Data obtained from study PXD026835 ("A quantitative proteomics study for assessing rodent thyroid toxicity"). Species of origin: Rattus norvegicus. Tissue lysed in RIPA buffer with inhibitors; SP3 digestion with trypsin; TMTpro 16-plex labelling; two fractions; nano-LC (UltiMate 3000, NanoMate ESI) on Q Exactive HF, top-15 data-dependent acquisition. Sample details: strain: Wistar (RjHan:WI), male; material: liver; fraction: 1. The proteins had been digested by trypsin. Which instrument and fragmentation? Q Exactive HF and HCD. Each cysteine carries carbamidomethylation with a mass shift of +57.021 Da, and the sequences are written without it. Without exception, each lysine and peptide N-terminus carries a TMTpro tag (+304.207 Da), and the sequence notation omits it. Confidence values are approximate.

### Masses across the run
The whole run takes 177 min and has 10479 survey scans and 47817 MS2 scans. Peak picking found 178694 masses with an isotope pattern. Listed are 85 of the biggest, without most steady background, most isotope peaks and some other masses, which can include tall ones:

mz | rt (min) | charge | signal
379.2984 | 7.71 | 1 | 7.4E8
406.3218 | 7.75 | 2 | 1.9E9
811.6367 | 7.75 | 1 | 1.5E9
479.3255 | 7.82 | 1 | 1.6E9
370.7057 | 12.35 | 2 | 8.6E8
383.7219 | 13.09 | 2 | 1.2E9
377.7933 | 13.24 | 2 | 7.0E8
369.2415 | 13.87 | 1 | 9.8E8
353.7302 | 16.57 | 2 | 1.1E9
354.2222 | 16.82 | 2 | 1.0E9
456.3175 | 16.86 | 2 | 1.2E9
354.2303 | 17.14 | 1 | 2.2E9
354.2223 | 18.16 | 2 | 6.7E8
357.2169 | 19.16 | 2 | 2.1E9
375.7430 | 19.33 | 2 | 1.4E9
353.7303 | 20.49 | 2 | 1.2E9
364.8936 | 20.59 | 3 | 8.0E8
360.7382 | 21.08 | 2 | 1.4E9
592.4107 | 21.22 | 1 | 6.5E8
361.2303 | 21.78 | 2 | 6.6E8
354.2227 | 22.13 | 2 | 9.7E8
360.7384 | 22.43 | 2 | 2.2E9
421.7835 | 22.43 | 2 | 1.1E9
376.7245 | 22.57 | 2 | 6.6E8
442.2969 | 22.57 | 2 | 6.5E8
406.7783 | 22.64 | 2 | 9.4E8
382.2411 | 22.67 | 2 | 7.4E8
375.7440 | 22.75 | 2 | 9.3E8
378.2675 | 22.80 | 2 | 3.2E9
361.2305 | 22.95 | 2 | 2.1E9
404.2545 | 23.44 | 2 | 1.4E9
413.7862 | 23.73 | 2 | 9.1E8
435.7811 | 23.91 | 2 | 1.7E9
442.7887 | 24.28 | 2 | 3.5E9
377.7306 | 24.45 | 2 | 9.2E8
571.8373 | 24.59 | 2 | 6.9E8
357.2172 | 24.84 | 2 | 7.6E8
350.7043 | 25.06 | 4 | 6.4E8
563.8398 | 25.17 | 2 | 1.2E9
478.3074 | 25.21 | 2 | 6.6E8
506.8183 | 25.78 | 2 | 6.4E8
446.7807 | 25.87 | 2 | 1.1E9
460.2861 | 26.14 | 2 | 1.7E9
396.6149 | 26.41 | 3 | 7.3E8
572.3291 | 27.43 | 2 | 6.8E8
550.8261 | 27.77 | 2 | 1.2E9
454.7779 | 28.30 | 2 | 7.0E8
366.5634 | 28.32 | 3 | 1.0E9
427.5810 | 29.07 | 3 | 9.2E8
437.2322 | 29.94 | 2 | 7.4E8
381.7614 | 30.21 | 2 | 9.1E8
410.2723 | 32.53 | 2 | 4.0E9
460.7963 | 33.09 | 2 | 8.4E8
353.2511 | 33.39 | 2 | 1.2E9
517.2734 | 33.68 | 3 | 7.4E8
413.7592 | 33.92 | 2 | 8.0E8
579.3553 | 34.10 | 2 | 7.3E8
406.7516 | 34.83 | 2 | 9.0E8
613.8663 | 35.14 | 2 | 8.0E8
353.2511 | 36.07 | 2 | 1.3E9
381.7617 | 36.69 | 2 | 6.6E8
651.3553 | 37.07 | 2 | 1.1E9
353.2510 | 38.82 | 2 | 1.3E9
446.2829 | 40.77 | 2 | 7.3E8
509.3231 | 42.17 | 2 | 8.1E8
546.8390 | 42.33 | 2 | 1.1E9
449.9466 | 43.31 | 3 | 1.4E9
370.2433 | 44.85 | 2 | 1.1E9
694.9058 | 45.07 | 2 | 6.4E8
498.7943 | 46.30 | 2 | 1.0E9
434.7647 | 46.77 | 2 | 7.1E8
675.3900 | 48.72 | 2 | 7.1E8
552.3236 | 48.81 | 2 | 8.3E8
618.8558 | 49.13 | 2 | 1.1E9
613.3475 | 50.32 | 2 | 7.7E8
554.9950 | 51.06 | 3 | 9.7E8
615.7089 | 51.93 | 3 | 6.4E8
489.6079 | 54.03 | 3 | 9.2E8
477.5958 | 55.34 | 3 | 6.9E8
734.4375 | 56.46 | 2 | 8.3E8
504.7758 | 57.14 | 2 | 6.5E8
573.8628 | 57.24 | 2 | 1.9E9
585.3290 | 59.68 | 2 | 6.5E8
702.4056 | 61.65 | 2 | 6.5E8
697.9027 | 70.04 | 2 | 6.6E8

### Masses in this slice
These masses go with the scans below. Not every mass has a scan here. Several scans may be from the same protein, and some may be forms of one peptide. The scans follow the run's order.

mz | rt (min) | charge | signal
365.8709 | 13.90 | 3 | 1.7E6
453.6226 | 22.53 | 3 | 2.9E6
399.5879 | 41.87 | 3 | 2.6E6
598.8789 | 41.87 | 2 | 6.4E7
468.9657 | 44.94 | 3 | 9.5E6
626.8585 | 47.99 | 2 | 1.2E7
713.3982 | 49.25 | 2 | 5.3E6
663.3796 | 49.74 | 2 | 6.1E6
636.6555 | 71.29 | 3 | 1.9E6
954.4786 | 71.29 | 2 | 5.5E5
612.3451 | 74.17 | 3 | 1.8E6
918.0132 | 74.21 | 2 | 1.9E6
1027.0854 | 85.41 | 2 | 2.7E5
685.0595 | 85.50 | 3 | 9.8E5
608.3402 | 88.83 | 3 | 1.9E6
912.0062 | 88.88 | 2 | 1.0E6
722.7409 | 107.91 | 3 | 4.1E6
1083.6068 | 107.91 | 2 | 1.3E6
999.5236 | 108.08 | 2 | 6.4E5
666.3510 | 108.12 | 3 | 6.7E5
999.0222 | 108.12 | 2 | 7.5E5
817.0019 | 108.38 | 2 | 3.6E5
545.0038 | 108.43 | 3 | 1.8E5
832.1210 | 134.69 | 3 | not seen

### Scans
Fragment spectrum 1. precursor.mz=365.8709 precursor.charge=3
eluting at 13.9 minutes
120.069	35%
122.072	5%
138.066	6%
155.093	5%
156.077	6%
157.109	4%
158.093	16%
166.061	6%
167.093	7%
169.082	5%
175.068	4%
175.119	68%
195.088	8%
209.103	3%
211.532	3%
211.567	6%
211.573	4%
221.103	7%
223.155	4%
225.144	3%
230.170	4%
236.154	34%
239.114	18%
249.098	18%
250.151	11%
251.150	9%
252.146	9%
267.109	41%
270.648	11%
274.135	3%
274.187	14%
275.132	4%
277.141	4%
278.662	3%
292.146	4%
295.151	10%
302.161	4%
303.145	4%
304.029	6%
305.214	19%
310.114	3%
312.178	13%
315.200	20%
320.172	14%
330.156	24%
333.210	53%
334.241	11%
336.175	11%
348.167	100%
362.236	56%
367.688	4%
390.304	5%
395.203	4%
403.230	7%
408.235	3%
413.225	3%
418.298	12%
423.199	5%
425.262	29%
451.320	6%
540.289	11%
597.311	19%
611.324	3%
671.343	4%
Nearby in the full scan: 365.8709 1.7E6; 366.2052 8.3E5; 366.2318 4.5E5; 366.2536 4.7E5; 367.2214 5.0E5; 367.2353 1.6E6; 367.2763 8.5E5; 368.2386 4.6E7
Match: GHGDLHR
Probability correct: 99%
From: Zinc transporter SLC39A7 (Slc39a7, Q6MGB4)
Peak identities: y1-H2O 157.109, y1-NH3 158.093, y1 175.119, b2^2 250.151, y4^2 270.648, b3^2 278.662, y2-NH3 295.151, whole tag 305.214, int HGD 310.114, y2 312.178, a1 334.241, b4^2 336.175, b1 362.236, y6^2 367.688, y3-NH3 408.235, int HGDL 423.199, y3 425.262, y4 540.289, y5 597.311, b4 671.343

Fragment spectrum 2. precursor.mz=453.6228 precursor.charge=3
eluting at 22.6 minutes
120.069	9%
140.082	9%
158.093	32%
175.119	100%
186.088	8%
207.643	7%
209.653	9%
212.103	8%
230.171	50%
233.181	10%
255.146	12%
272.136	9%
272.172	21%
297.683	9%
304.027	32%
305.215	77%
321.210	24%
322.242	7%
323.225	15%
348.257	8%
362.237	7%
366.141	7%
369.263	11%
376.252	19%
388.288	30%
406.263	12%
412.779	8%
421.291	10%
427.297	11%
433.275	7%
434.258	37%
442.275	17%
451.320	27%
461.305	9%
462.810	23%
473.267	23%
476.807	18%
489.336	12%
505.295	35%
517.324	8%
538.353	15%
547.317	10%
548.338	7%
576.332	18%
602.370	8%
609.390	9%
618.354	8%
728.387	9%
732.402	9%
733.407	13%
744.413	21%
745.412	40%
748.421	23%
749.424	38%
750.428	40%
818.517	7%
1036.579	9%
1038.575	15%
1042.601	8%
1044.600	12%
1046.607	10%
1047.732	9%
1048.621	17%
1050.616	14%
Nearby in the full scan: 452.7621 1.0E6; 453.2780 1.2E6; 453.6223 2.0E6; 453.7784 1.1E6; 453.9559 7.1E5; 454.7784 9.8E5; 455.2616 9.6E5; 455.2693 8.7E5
Match: unidentified

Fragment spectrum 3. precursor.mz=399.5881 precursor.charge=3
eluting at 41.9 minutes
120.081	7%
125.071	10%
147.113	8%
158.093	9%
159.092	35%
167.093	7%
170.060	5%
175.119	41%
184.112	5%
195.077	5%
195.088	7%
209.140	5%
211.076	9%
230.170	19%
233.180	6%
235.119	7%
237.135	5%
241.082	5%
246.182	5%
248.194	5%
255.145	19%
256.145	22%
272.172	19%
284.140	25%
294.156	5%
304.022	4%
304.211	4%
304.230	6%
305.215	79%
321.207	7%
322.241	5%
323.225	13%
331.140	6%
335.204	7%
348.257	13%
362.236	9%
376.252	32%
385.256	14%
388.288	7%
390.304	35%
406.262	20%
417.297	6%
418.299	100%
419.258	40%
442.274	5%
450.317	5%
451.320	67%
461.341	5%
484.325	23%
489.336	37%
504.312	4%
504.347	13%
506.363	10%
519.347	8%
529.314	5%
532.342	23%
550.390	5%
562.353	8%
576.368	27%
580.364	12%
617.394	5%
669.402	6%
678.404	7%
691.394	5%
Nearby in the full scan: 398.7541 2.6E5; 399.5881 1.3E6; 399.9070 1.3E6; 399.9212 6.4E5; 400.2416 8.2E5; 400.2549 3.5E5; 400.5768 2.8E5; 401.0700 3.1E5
Match: TLGHVIPR
Probability correct: 99%
From: 5'-3' exoribonuclease (Xrn2, A6K799)
Peak identities: y1-NH3 158.093, y1 175.119, y2-NH3 255.145, y2 272.172, whole tag 305.215, y3 385.256, b1 406.262, y4 484.325, b2 519.347, b3 576.368, y6 678.404

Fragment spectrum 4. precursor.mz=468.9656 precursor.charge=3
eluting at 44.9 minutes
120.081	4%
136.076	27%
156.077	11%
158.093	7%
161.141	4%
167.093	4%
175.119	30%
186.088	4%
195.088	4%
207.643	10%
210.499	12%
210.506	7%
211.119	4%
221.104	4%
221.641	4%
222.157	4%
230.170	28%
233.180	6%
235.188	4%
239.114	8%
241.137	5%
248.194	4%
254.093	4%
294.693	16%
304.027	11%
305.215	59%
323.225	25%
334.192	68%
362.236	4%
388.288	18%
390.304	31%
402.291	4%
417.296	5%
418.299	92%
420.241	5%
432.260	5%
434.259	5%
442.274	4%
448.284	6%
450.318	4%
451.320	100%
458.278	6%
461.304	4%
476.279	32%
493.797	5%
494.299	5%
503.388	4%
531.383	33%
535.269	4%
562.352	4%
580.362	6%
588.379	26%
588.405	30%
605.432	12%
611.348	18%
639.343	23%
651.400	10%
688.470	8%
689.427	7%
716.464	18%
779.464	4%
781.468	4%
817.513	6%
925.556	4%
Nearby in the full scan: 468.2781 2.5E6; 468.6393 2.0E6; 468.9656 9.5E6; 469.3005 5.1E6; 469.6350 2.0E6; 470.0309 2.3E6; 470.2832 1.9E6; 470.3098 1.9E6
Match: LLGQTHK
Probability correct: 99%
From: Glucose-6-phosphatase catalytic subunit 1 (G6pc1, P43428)
Peak identities: y2^2 294.693, whole tag 305.215, a1 390.304, b1 418.299, y1 451.320, y6^2 494.299, a2 503.388, b2 531.383, y2 588.379, b3 588.405, a4 688.470, y3 689.427, b4 716.464, b5 817.513

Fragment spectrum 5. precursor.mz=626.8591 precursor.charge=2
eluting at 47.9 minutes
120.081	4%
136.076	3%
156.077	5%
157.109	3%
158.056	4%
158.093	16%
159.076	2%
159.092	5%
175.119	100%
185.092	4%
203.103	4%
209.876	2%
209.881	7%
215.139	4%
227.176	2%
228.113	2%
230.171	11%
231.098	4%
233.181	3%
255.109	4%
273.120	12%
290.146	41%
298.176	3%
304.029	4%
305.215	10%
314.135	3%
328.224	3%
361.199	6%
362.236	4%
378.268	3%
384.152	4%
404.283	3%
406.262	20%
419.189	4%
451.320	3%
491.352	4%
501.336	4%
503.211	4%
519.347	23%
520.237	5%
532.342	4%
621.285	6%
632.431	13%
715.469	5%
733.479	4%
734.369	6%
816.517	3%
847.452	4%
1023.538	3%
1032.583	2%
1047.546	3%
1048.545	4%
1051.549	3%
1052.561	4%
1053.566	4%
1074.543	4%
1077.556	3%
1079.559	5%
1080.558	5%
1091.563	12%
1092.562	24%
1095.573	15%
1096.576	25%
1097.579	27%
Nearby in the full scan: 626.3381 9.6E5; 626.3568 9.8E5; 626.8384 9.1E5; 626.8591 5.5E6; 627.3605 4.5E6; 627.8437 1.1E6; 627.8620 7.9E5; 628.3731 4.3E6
Match: TILTTEDR
Probability correct: 99%
From: Flavin-containing monooxygenase 5 (Fmo5, Q8K4C0)
Peak identities: y1-H2O 157.109, y1-NH3 158.093, y1 175.119, int TT-H2O 185.092, int TT 203.103, int LT 215.139, int IL 227.176, int TE 231.098, y2-NH3 273.120, y2 290.146, whole tag 305.215, int ILT 328.224, a1 378.268, b1 406.262, y3 419.189, a2 491.352, b2-H2O 501.336, y4-NH3 503.211, b2 519.347, y4 520.237, y5 621.285, b3 632.431, b4-H2O 715.469, b4 733.479, y6 734.369, b5-H2O 816.517, y7 847.452

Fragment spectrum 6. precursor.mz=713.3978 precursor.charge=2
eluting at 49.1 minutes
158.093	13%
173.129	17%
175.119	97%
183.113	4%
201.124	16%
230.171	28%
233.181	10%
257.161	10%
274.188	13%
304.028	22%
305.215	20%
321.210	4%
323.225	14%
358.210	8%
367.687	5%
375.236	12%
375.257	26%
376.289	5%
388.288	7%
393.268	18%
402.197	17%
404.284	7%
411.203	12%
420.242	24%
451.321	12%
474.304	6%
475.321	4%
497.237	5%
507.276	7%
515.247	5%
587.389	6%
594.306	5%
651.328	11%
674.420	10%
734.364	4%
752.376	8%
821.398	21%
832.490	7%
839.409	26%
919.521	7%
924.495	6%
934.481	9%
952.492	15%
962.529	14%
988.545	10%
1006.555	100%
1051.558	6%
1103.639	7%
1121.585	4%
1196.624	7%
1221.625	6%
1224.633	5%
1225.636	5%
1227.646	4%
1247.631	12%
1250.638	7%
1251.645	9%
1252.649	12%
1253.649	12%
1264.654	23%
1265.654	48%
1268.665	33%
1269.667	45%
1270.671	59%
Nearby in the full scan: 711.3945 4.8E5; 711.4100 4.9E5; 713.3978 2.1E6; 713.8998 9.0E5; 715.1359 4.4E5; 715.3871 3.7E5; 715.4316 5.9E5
Match: DSSGTSLVTVR
Probability correct: 99%
From: Flavin-containing monooxygenase 5 (Fmo5, Q8K4C0)
Peak identities: y1-NH3 158.093, int SL-CO 173.129, y1 175.119, int SL-H2O 183.113, int SL 201.124, y2-NH3 257.161, y2 274.188, whole tag 305.215, y3-NH3 358.210, y3 375.236, b1 420.242, y4 474.304, b2 507.276, y5 587.389, b3 594.306, b4 651.328, y6 674.420, b5-H2O 734.364, b5 752.376, b6-H2O 821.398, y8 832.490, b6 839.409, y9 919.521, a7 924.495, b7-H2O 934.481, b7 952.492, y10-H2O 988.545, y10 1006.555, b8 1051.558

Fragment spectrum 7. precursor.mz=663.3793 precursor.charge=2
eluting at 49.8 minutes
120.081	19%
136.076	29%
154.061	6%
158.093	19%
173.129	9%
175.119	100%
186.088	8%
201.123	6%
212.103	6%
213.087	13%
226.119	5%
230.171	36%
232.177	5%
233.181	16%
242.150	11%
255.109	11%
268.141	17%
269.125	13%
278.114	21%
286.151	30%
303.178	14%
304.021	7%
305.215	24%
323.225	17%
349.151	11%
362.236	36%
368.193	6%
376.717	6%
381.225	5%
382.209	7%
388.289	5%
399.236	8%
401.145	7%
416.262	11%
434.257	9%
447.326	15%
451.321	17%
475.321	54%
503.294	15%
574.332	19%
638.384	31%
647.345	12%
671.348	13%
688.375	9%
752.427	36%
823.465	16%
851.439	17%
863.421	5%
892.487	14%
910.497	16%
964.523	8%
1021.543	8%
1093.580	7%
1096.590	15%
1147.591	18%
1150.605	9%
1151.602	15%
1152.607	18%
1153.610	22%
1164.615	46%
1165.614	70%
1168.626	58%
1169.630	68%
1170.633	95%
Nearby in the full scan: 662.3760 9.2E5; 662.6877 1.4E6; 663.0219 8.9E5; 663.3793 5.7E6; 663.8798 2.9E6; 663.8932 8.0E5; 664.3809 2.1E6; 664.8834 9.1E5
Match: GIYNASLQR
Probability correct: 99%
From: Glucose-6-phosphatase catalytic subunit 1 (G6pc1, P43428)
Peak identities: imm(Y) 136.076, y1-NH3 158.093, y1 175.119, y2-NH3 286.151, y2 303.178, whole tag 305.215, int YNA 349.151, b1 362.236, y3-NH3 399.236, y3 416.262, a2 447.326, b2 475.321, y4 503.294, y5 574.332, b3 638.384, y6-NH3 671.348, y6 688.375, b4 752.427, b5 823.465, y7 851.439, b6-H2O 892.487, b6 910.497, y8 964.523

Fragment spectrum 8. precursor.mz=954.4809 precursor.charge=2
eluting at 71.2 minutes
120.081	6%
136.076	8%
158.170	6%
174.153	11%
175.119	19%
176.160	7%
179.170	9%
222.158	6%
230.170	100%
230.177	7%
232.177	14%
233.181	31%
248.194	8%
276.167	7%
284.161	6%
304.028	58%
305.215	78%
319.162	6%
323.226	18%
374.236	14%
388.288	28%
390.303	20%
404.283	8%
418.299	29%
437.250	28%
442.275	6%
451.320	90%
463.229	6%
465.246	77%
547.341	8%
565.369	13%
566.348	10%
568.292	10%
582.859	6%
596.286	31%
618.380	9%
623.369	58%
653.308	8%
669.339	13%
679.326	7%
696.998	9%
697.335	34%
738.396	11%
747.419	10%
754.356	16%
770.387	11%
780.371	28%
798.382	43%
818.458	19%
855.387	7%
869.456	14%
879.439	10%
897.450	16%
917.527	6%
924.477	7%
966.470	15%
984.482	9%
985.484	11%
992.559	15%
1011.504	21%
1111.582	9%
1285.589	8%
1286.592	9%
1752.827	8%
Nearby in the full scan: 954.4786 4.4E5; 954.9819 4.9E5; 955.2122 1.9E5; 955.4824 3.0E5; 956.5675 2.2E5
Match: CMTTVSWDGDK
Probability correct: 99%
From: Retinol-binding protein 1 (Rbp1, P02696)
Peak identities: whole tag 305.215, a1 437.250, y1 451.320, b1 465.246, y2 566.348, a2 568.292, b2 596.286, y3 623.369, a3 669.339, b3-H2O 679.326, b3 697.335, y4 738.396, a4 770.387, b4-H2O 780.371, b4 798.382, a5 869.456, b5-H2O 879.439, b5 897.450, y5 924.477, b6-H2O 966.470, b6 984.482, b6+i 985.484, y6 1011.504, b8 1285.589, b8+i 1286.592

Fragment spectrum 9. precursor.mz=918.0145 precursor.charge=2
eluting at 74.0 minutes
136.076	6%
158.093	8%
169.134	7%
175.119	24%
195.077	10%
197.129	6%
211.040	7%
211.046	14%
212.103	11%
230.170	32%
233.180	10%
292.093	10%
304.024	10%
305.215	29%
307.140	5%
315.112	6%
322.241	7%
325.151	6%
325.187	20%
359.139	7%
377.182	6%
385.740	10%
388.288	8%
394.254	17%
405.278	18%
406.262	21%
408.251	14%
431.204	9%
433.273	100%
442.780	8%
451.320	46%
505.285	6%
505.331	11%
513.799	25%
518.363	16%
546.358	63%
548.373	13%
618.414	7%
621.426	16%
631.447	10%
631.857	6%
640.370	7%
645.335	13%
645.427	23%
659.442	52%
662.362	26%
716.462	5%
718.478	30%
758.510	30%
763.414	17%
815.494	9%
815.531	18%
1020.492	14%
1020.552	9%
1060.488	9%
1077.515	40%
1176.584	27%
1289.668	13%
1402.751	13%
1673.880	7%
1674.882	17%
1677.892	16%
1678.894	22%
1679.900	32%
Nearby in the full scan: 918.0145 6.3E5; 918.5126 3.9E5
Match: QLLVGPCTPVQYR
Probability correct: 99%
From: Flavin-containing monooxygenase 5 (Fmo5, Q8K4C0)
Peak identities: imm(Y) 136.076, y1-NH3 158.093, int PV-CO 169.134, y1 175.119, int PV 197.129, whole tag 305.215, int GPC 315.112, int PVQ 325.187, int PCT 359.139, a1 405.278, b1 433.273, a2 518.363, b2 546.358, a3 631.447, y11^2 645.335, b3 659.442, y5 662.362, b4 758.510, y6 763.414, b5 815.531, y8 1020.492, y9-NH3 1060.488, y9 1077.515, y10 1176.584, y11 1289.668, y12 1402.751

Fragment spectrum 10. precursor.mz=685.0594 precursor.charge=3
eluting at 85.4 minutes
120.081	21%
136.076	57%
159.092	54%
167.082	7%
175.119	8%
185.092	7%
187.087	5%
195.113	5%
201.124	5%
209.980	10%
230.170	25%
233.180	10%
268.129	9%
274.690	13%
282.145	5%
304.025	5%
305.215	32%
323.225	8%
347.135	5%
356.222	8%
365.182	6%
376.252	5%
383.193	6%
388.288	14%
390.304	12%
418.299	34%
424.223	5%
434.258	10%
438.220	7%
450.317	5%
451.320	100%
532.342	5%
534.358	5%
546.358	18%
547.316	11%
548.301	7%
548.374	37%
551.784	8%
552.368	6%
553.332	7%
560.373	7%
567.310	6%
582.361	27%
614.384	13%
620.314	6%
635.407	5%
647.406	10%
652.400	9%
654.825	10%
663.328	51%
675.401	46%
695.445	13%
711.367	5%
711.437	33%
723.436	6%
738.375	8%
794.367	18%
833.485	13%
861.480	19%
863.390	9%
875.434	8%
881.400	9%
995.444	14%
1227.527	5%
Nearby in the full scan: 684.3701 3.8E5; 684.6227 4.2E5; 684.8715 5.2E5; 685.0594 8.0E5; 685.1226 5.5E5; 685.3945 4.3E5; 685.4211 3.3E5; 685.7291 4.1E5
Match: IQEWVPPSTPYK
Probability correct: 99%
From: NADH dehydrogenase [ubiquinone] 1 alpha subcomplex subunit 12 (Ndufa12, F1LXA0)
Peak identities: imm(Y) 136.076, imm(W) 159.092, int PS-H2O 167.082, int PS 185.092, int PP 195.113, int PPS 282.145, whole tag 305.215, y3^2 356.222, int PPST 383.193, a1 390.304, b1 418.299, y1 451.320, b2 546.358, y7^2 547.316, y2 614.384, a3 647.406, b3 675.401, y3 711.437, a4 833.485, b4 861.480

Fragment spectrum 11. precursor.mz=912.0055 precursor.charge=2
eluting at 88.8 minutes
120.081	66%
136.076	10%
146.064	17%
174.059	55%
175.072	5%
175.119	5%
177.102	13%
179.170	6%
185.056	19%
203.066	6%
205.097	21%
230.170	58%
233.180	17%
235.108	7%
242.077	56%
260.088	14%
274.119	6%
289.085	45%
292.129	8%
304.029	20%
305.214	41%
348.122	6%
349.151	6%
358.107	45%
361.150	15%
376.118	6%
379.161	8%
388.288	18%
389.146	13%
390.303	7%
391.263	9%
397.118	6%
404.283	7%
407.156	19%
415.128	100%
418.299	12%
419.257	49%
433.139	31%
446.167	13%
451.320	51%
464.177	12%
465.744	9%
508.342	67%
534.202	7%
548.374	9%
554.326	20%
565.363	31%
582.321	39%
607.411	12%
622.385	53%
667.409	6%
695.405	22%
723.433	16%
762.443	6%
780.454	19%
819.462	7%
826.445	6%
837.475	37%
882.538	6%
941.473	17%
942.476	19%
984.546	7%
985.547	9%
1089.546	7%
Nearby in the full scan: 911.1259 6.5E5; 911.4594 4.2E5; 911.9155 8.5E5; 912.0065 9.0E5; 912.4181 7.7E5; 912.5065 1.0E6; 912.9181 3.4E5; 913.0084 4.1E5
Match: NYIMDFQVGK
Probability correct: 99%
From: Retinol-binding protein 1 (Rbp1, P02696)
Peak identities: imm(F) 120.081, imm(Y) 136.076, whole tag 305.214, a1 391.263, b1 419.257, y1 451.320, y2 508.342, a2 554.326, b2 582.321, y3 607.411, a3 667.409, b3 695.405, b4 826.445, y5 882.538, b5 941.473, b5+i 942.476

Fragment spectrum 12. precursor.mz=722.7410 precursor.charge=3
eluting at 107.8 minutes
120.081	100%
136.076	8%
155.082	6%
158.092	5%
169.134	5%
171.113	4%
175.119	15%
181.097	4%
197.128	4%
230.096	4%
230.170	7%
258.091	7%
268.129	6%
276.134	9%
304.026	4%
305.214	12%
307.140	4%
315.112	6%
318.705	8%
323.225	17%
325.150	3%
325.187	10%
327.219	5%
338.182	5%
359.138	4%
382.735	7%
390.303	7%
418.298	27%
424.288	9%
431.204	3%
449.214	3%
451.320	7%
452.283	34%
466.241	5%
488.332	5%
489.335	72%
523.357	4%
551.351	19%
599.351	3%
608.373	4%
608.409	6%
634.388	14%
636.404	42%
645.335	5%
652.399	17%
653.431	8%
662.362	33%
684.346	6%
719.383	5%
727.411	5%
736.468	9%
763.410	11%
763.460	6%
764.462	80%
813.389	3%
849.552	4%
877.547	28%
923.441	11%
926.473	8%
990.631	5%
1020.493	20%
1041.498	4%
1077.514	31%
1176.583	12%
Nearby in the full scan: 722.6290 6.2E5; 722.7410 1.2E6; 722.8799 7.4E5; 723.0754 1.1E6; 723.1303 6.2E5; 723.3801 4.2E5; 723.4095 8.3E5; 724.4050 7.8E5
Relative to scan 9, this peptide measures about 331.19 Da heavier. Shared peaks include scan 9's y1, y5, y6, y8, y9, y10 and y11^2. Shifted by that mass: that scan's b1 to 764.462 (b4 here), b2 to 877.547 (b5 here), b3 to 990.631 (b6 here).
Match: LAFQLLVGPCTPVQYR
Probability correct: 99%
From: Flavin-containing monooxygenase 5 (Fmo5, Q8K4C0)
Peak identities: imm(F) 120.081, imm(Y) 136.076, int GP 155.082, y1-NH3 158.092, int PV-CO 169.134, y1 175.119, int PV 197.128, int PC-CO 230.096, int PC 258.091, int FQ 276.134, whole tag 305.214, int GPC 315.112, int PVQ 325.187, y2 338.182, int PCT 359.138, a1 390.303, b1 418.298, y3-NH3 449.214, y3 466.241, b2 489.335, a3 608.409, b3 636.404, y11^2 645.335, y5 662.362, a4 736.468, y6 763.410, b4 764.462, a5 849.552, b5 877.547, y7 923.441, b6 990.631, y8 1020.493, y9 1077.514, y10 1176.583

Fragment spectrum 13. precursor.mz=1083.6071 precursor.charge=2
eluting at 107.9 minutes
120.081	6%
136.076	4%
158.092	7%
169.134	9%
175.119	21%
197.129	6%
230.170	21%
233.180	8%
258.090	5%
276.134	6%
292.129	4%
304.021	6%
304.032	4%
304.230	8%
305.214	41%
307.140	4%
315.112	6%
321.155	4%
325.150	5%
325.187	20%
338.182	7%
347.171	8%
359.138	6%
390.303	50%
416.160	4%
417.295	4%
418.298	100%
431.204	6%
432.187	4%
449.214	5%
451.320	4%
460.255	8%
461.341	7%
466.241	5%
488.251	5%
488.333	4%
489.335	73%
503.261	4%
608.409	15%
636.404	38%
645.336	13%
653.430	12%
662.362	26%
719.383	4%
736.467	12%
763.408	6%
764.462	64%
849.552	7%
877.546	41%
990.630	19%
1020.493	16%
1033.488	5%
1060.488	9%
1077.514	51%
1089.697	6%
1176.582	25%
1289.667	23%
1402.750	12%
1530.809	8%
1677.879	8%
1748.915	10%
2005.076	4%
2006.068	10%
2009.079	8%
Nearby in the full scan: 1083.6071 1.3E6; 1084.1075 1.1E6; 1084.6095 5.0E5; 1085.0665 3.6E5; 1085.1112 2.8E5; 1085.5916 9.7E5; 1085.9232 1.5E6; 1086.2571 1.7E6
Same neutral mass as scan 12, at another charge and at about the same time. Shared peaks include that scan's y2, y3, y5, y6, y8, y9, y10 and y11^2.
Match: LAFQLLVGPCTPVQYR
Probability correct: 99%
From: Flavin-containing monooxygenase 5 (Fmo5, Q8K4C0)
Peak identities: imm(F) 120.081, imm(Y) 136.076, y1-NH3 158.092, int PV-CO 169.134, y1 175.119, int PV 197.129, int PC 258.090, int FQ 276.134, int QY 292.129, whole tag 305.214, int GPC 315.112, y2-NH3 321.155, int PVQ 325.187, y2 338.182, int AFQ 347.171, int PCT 359.138, a1 390.303, int GPCT 416.160, b1 418.298, y3-NH3 449.214, int AFQL 460.255, a2 461.341, y3 466.241, int PVQY 488.251, b2 489.335, a3 608.409, b3 636.404, y11^2 645.336, y5 662.362, a4 736.467, y6 763.408, b4 764.462, a5 849.552, b5 877.546, b6 990.630, y8 1020.493, y9-NH3 1060.488, y9 1077.514, b7 1089.697, y10 1176.582, y11 1289.667, y12 1402.750, y13 1530.809, y14 1677.879, y15 1748.915

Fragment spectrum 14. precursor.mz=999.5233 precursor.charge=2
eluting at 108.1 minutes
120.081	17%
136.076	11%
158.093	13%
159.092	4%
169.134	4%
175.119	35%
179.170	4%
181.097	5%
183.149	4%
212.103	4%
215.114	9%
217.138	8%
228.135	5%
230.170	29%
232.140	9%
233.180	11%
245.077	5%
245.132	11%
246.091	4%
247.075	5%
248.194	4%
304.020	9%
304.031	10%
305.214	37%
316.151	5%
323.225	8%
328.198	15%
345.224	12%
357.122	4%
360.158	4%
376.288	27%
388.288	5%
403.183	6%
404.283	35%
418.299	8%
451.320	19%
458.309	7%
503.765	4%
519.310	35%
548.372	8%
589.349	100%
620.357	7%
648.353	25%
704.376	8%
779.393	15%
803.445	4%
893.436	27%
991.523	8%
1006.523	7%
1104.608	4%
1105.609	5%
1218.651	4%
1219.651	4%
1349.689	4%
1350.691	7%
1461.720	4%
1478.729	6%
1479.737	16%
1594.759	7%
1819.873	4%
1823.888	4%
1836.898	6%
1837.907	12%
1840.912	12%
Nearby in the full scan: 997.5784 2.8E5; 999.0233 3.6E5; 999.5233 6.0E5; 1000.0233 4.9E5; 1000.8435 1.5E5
Match: VDEMNISTVDMILGR picked at isotope +1
Probability correct: 99%
From: All-trans-retinol dehydrogenase [NAD(+)] ADH4 (Adh4, Q64563)
Peak identities: y1-NH3 158.093, y1 175.119, y2-NH3 215.114, int MI-CO 217.138, int NI 228.135, y2 232.140, int DE 245.077, int MI 245.132, int MN 246.091, int DM 247.075, whole tag 305.214, int TVD 316.151, y3-NH3 328.198, y3 345.224, int DMI 360.158, a1 376.288, int STVD 403.183, b1 404.283, y4 458.309, b2 519.310, y5 589.349, a3 620.357, b3 648.353, y6 704.376, b4 779.393, y7 803.445, b5 893.436, y9 991.523, b6 1006.523, y10 1104.608, y10+i 1105.609, y11 1218.651, y11+i 1219.651, y12 1349.689, y12+i 1350.691, y13-NH3 1461.720, y13 1478.729, y13+i 1479.737

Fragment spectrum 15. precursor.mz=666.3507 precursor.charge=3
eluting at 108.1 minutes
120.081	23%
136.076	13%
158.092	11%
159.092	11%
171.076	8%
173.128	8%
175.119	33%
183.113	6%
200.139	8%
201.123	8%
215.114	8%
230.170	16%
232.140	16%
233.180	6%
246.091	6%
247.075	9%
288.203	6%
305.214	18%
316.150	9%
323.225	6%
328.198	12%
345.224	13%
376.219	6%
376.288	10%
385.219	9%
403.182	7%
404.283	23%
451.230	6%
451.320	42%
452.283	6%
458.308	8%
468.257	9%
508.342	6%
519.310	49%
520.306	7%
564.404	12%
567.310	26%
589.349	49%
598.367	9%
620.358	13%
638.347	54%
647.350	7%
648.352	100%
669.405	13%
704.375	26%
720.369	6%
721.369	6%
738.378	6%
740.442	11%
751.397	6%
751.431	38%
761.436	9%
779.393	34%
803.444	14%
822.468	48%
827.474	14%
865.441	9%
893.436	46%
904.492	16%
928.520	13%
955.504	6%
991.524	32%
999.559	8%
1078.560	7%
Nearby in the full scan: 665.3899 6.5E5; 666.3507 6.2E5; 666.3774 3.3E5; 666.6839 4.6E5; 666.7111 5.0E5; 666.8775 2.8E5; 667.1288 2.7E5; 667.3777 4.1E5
Match: VDEMNISTVDMILGR
Probability correct: 99%
From: All-trans-retinol dehydrogenase [NAD(+)] ADH4 (Adh4, Q64563)
Peak identities: y1-NH3 158.092, int IS-CO 173.128, y1 175.119, int IS-H2O 183.113, int IS 201.123, y2-NH3 215.114, y2 232.140, int MN 246.091, int DM 247.075, whole tag 305.214, int TVD 316.150, y3-NH3 328.198, y3 345.224, a1 376.288, int STVD 403.182, b1 404.283, y4 458.308, b2 519.310, y5 589.349, a3 620.358, b3 648.352, y6 704.375, a4 751.397, b4 779.393, y7 803.444, a5 865.441, b5 893.436, y8 904.492, y9 991.524

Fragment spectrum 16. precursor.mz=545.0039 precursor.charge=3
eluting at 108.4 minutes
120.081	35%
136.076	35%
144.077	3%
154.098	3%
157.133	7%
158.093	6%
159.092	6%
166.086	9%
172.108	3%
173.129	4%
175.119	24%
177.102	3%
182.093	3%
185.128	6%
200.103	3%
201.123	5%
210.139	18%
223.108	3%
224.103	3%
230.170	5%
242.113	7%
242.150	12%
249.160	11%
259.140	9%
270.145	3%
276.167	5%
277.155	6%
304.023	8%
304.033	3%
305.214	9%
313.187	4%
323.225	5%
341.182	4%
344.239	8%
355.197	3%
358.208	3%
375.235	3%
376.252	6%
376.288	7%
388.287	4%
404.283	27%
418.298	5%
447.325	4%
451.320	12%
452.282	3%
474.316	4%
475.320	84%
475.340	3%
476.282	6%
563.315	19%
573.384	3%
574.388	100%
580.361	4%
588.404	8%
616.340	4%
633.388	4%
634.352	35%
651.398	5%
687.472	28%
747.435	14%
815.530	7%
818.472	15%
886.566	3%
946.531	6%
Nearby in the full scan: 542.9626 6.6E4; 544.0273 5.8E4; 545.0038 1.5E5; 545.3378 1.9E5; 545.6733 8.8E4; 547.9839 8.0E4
Match: VAVLQALASTVTR
Probability correct: 99%
From: Small ribosomal subunit protein mS39 (Ptcd3, A0A8I6ANU2)
Peak identities: int AL-CO 157.133, y1-NH3 158.093, int QA-CO 172.108, int TV-CO 173.129, y1 175.119, int AL 185.128, int QA 200.103, int TV 201.123, int LQ 242.150, y2-NH3 259.140, y2 276.167, whole tag 305.214, int LQA 313.187, y3-NH3 358.208, y3 375.235, a1 376.288, b1 404.283, a2 447.325, b2 475.320, y4 476.282, y5 563.315, b3 574.388, y6-H2O 616.340, y6 634.352, b4 687.472, y7 747.435, b5 815.530, y8 818.472, b6 886.566, y9 946.531

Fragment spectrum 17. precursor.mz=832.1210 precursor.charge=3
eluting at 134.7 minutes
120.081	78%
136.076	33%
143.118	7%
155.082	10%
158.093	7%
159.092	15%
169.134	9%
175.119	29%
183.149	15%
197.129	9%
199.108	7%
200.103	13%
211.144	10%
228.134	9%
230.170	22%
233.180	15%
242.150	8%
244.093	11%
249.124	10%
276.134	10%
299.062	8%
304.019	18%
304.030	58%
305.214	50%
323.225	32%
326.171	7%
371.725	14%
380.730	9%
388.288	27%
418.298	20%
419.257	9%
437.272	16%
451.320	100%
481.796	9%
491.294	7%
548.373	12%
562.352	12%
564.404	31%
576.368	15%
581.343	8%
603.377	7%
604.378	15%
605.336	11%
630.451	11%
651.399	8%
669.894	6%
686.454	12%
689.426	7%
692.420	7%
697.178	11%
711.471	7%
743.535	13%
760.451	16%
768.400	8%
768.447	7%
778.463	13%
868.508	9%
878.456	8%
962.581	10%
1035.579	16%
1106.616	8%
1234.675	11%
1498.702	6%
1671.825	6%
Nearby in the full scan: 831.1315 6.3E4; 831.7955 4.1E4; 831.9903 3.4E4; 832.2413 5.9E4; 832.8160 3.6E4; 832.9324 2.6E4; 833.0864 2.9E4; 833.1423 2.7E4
Match: unknown

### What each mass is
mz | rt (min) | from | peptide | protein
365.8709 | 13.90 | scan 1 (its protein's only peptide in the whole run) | GHGDLHR | Slc39a7 (rests on one peptide)
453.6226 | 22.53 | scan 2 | unknown | -
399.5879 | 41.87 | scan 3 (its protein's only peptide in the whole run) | TLGHVIPR | Xrn2 (rests on one peptide)
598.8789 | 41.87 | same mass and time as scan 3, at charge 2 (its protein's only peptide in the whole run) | TLGHVIPR | Xrn2 (rests on one peptide)
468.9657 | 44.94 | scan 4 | LLGQTHK | G6pc1
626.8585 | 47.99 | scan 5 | TILTTEDR | Fmo5
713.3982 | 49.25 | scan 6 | DSSGTSLVTVR | Fmo5
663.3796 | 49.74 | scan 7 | GIYNASLQR | G6pc1
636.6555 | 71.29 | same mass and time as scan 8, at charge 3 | CMTTVSWDGDK | Rbp1
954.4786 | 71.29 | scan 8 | CMTTVSWDGDK | Rbp1
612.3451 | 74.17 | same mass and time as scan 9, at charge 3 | QLLVGPCTPVQYR | Fmo5
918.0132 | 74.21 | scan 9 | QLLVGPCTPVQYR | Fmo5
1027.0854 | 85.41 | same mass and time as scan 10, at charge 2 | IQEWVPPSTPYK | Ndufa12
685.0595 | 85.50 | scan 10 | IQEWVPPSTPYK | Ndufa12
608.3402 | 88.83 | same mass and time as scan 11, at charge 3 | NYIMDFQVGK | Rbp1
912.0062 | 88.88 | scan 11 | NYIMDFQVGK | Rbp1
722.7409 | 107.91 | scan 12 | LAFQLLVGPCTPVQYR | Fmo5
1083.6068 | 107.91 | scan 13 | LAFQLLVGPCTPVQYR | Fmo5
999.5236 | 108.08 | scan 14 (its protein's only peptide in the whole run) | VDEMNISTVDMILGR picked at isotope +1 | Adh4 (rests on one peptide)
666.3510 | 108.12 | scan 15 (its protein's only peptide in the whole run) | VDEMNISTVDMILGR | Adh4 (rests on one peptide)
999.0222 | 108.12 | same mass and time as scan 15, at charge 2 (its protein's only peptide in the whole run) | VDEMNISTVDMILGR | Adh4 (rests on one peptide)
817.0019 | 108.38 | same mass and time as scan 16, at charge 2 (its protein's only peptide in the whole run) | VAVLQALASTVTR | Ptcd3 (rests on one peptide)
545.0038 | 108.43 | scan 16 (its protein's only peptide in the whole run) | VAVLQALASTVTR | Ptcd3 (rests on one peptide)
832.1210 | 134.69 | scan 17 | unknown | -

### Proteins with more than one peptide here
- Scans 4 and 7: 2 peptides of Glucose-6-phosphatase catalytic subunit 1 (G6pc1, P43428). These scans cover residues 200-208 and 348-354 of its 357 residues.
- Scans 5, 6, 9, 12 and 13: 4 peptides of Flavin-containing monooxygenase 5 (Fmo5, Q8K4C0). These scans cover residues 459-474, 487-494 and 507-517 of its 533 residues.
- Scans 8 and 11: 2 peptides of Retinol-binding protein 1 (Rbp1, P02696). These scans cover residues 60-69 and 83-93 of its 135 residues.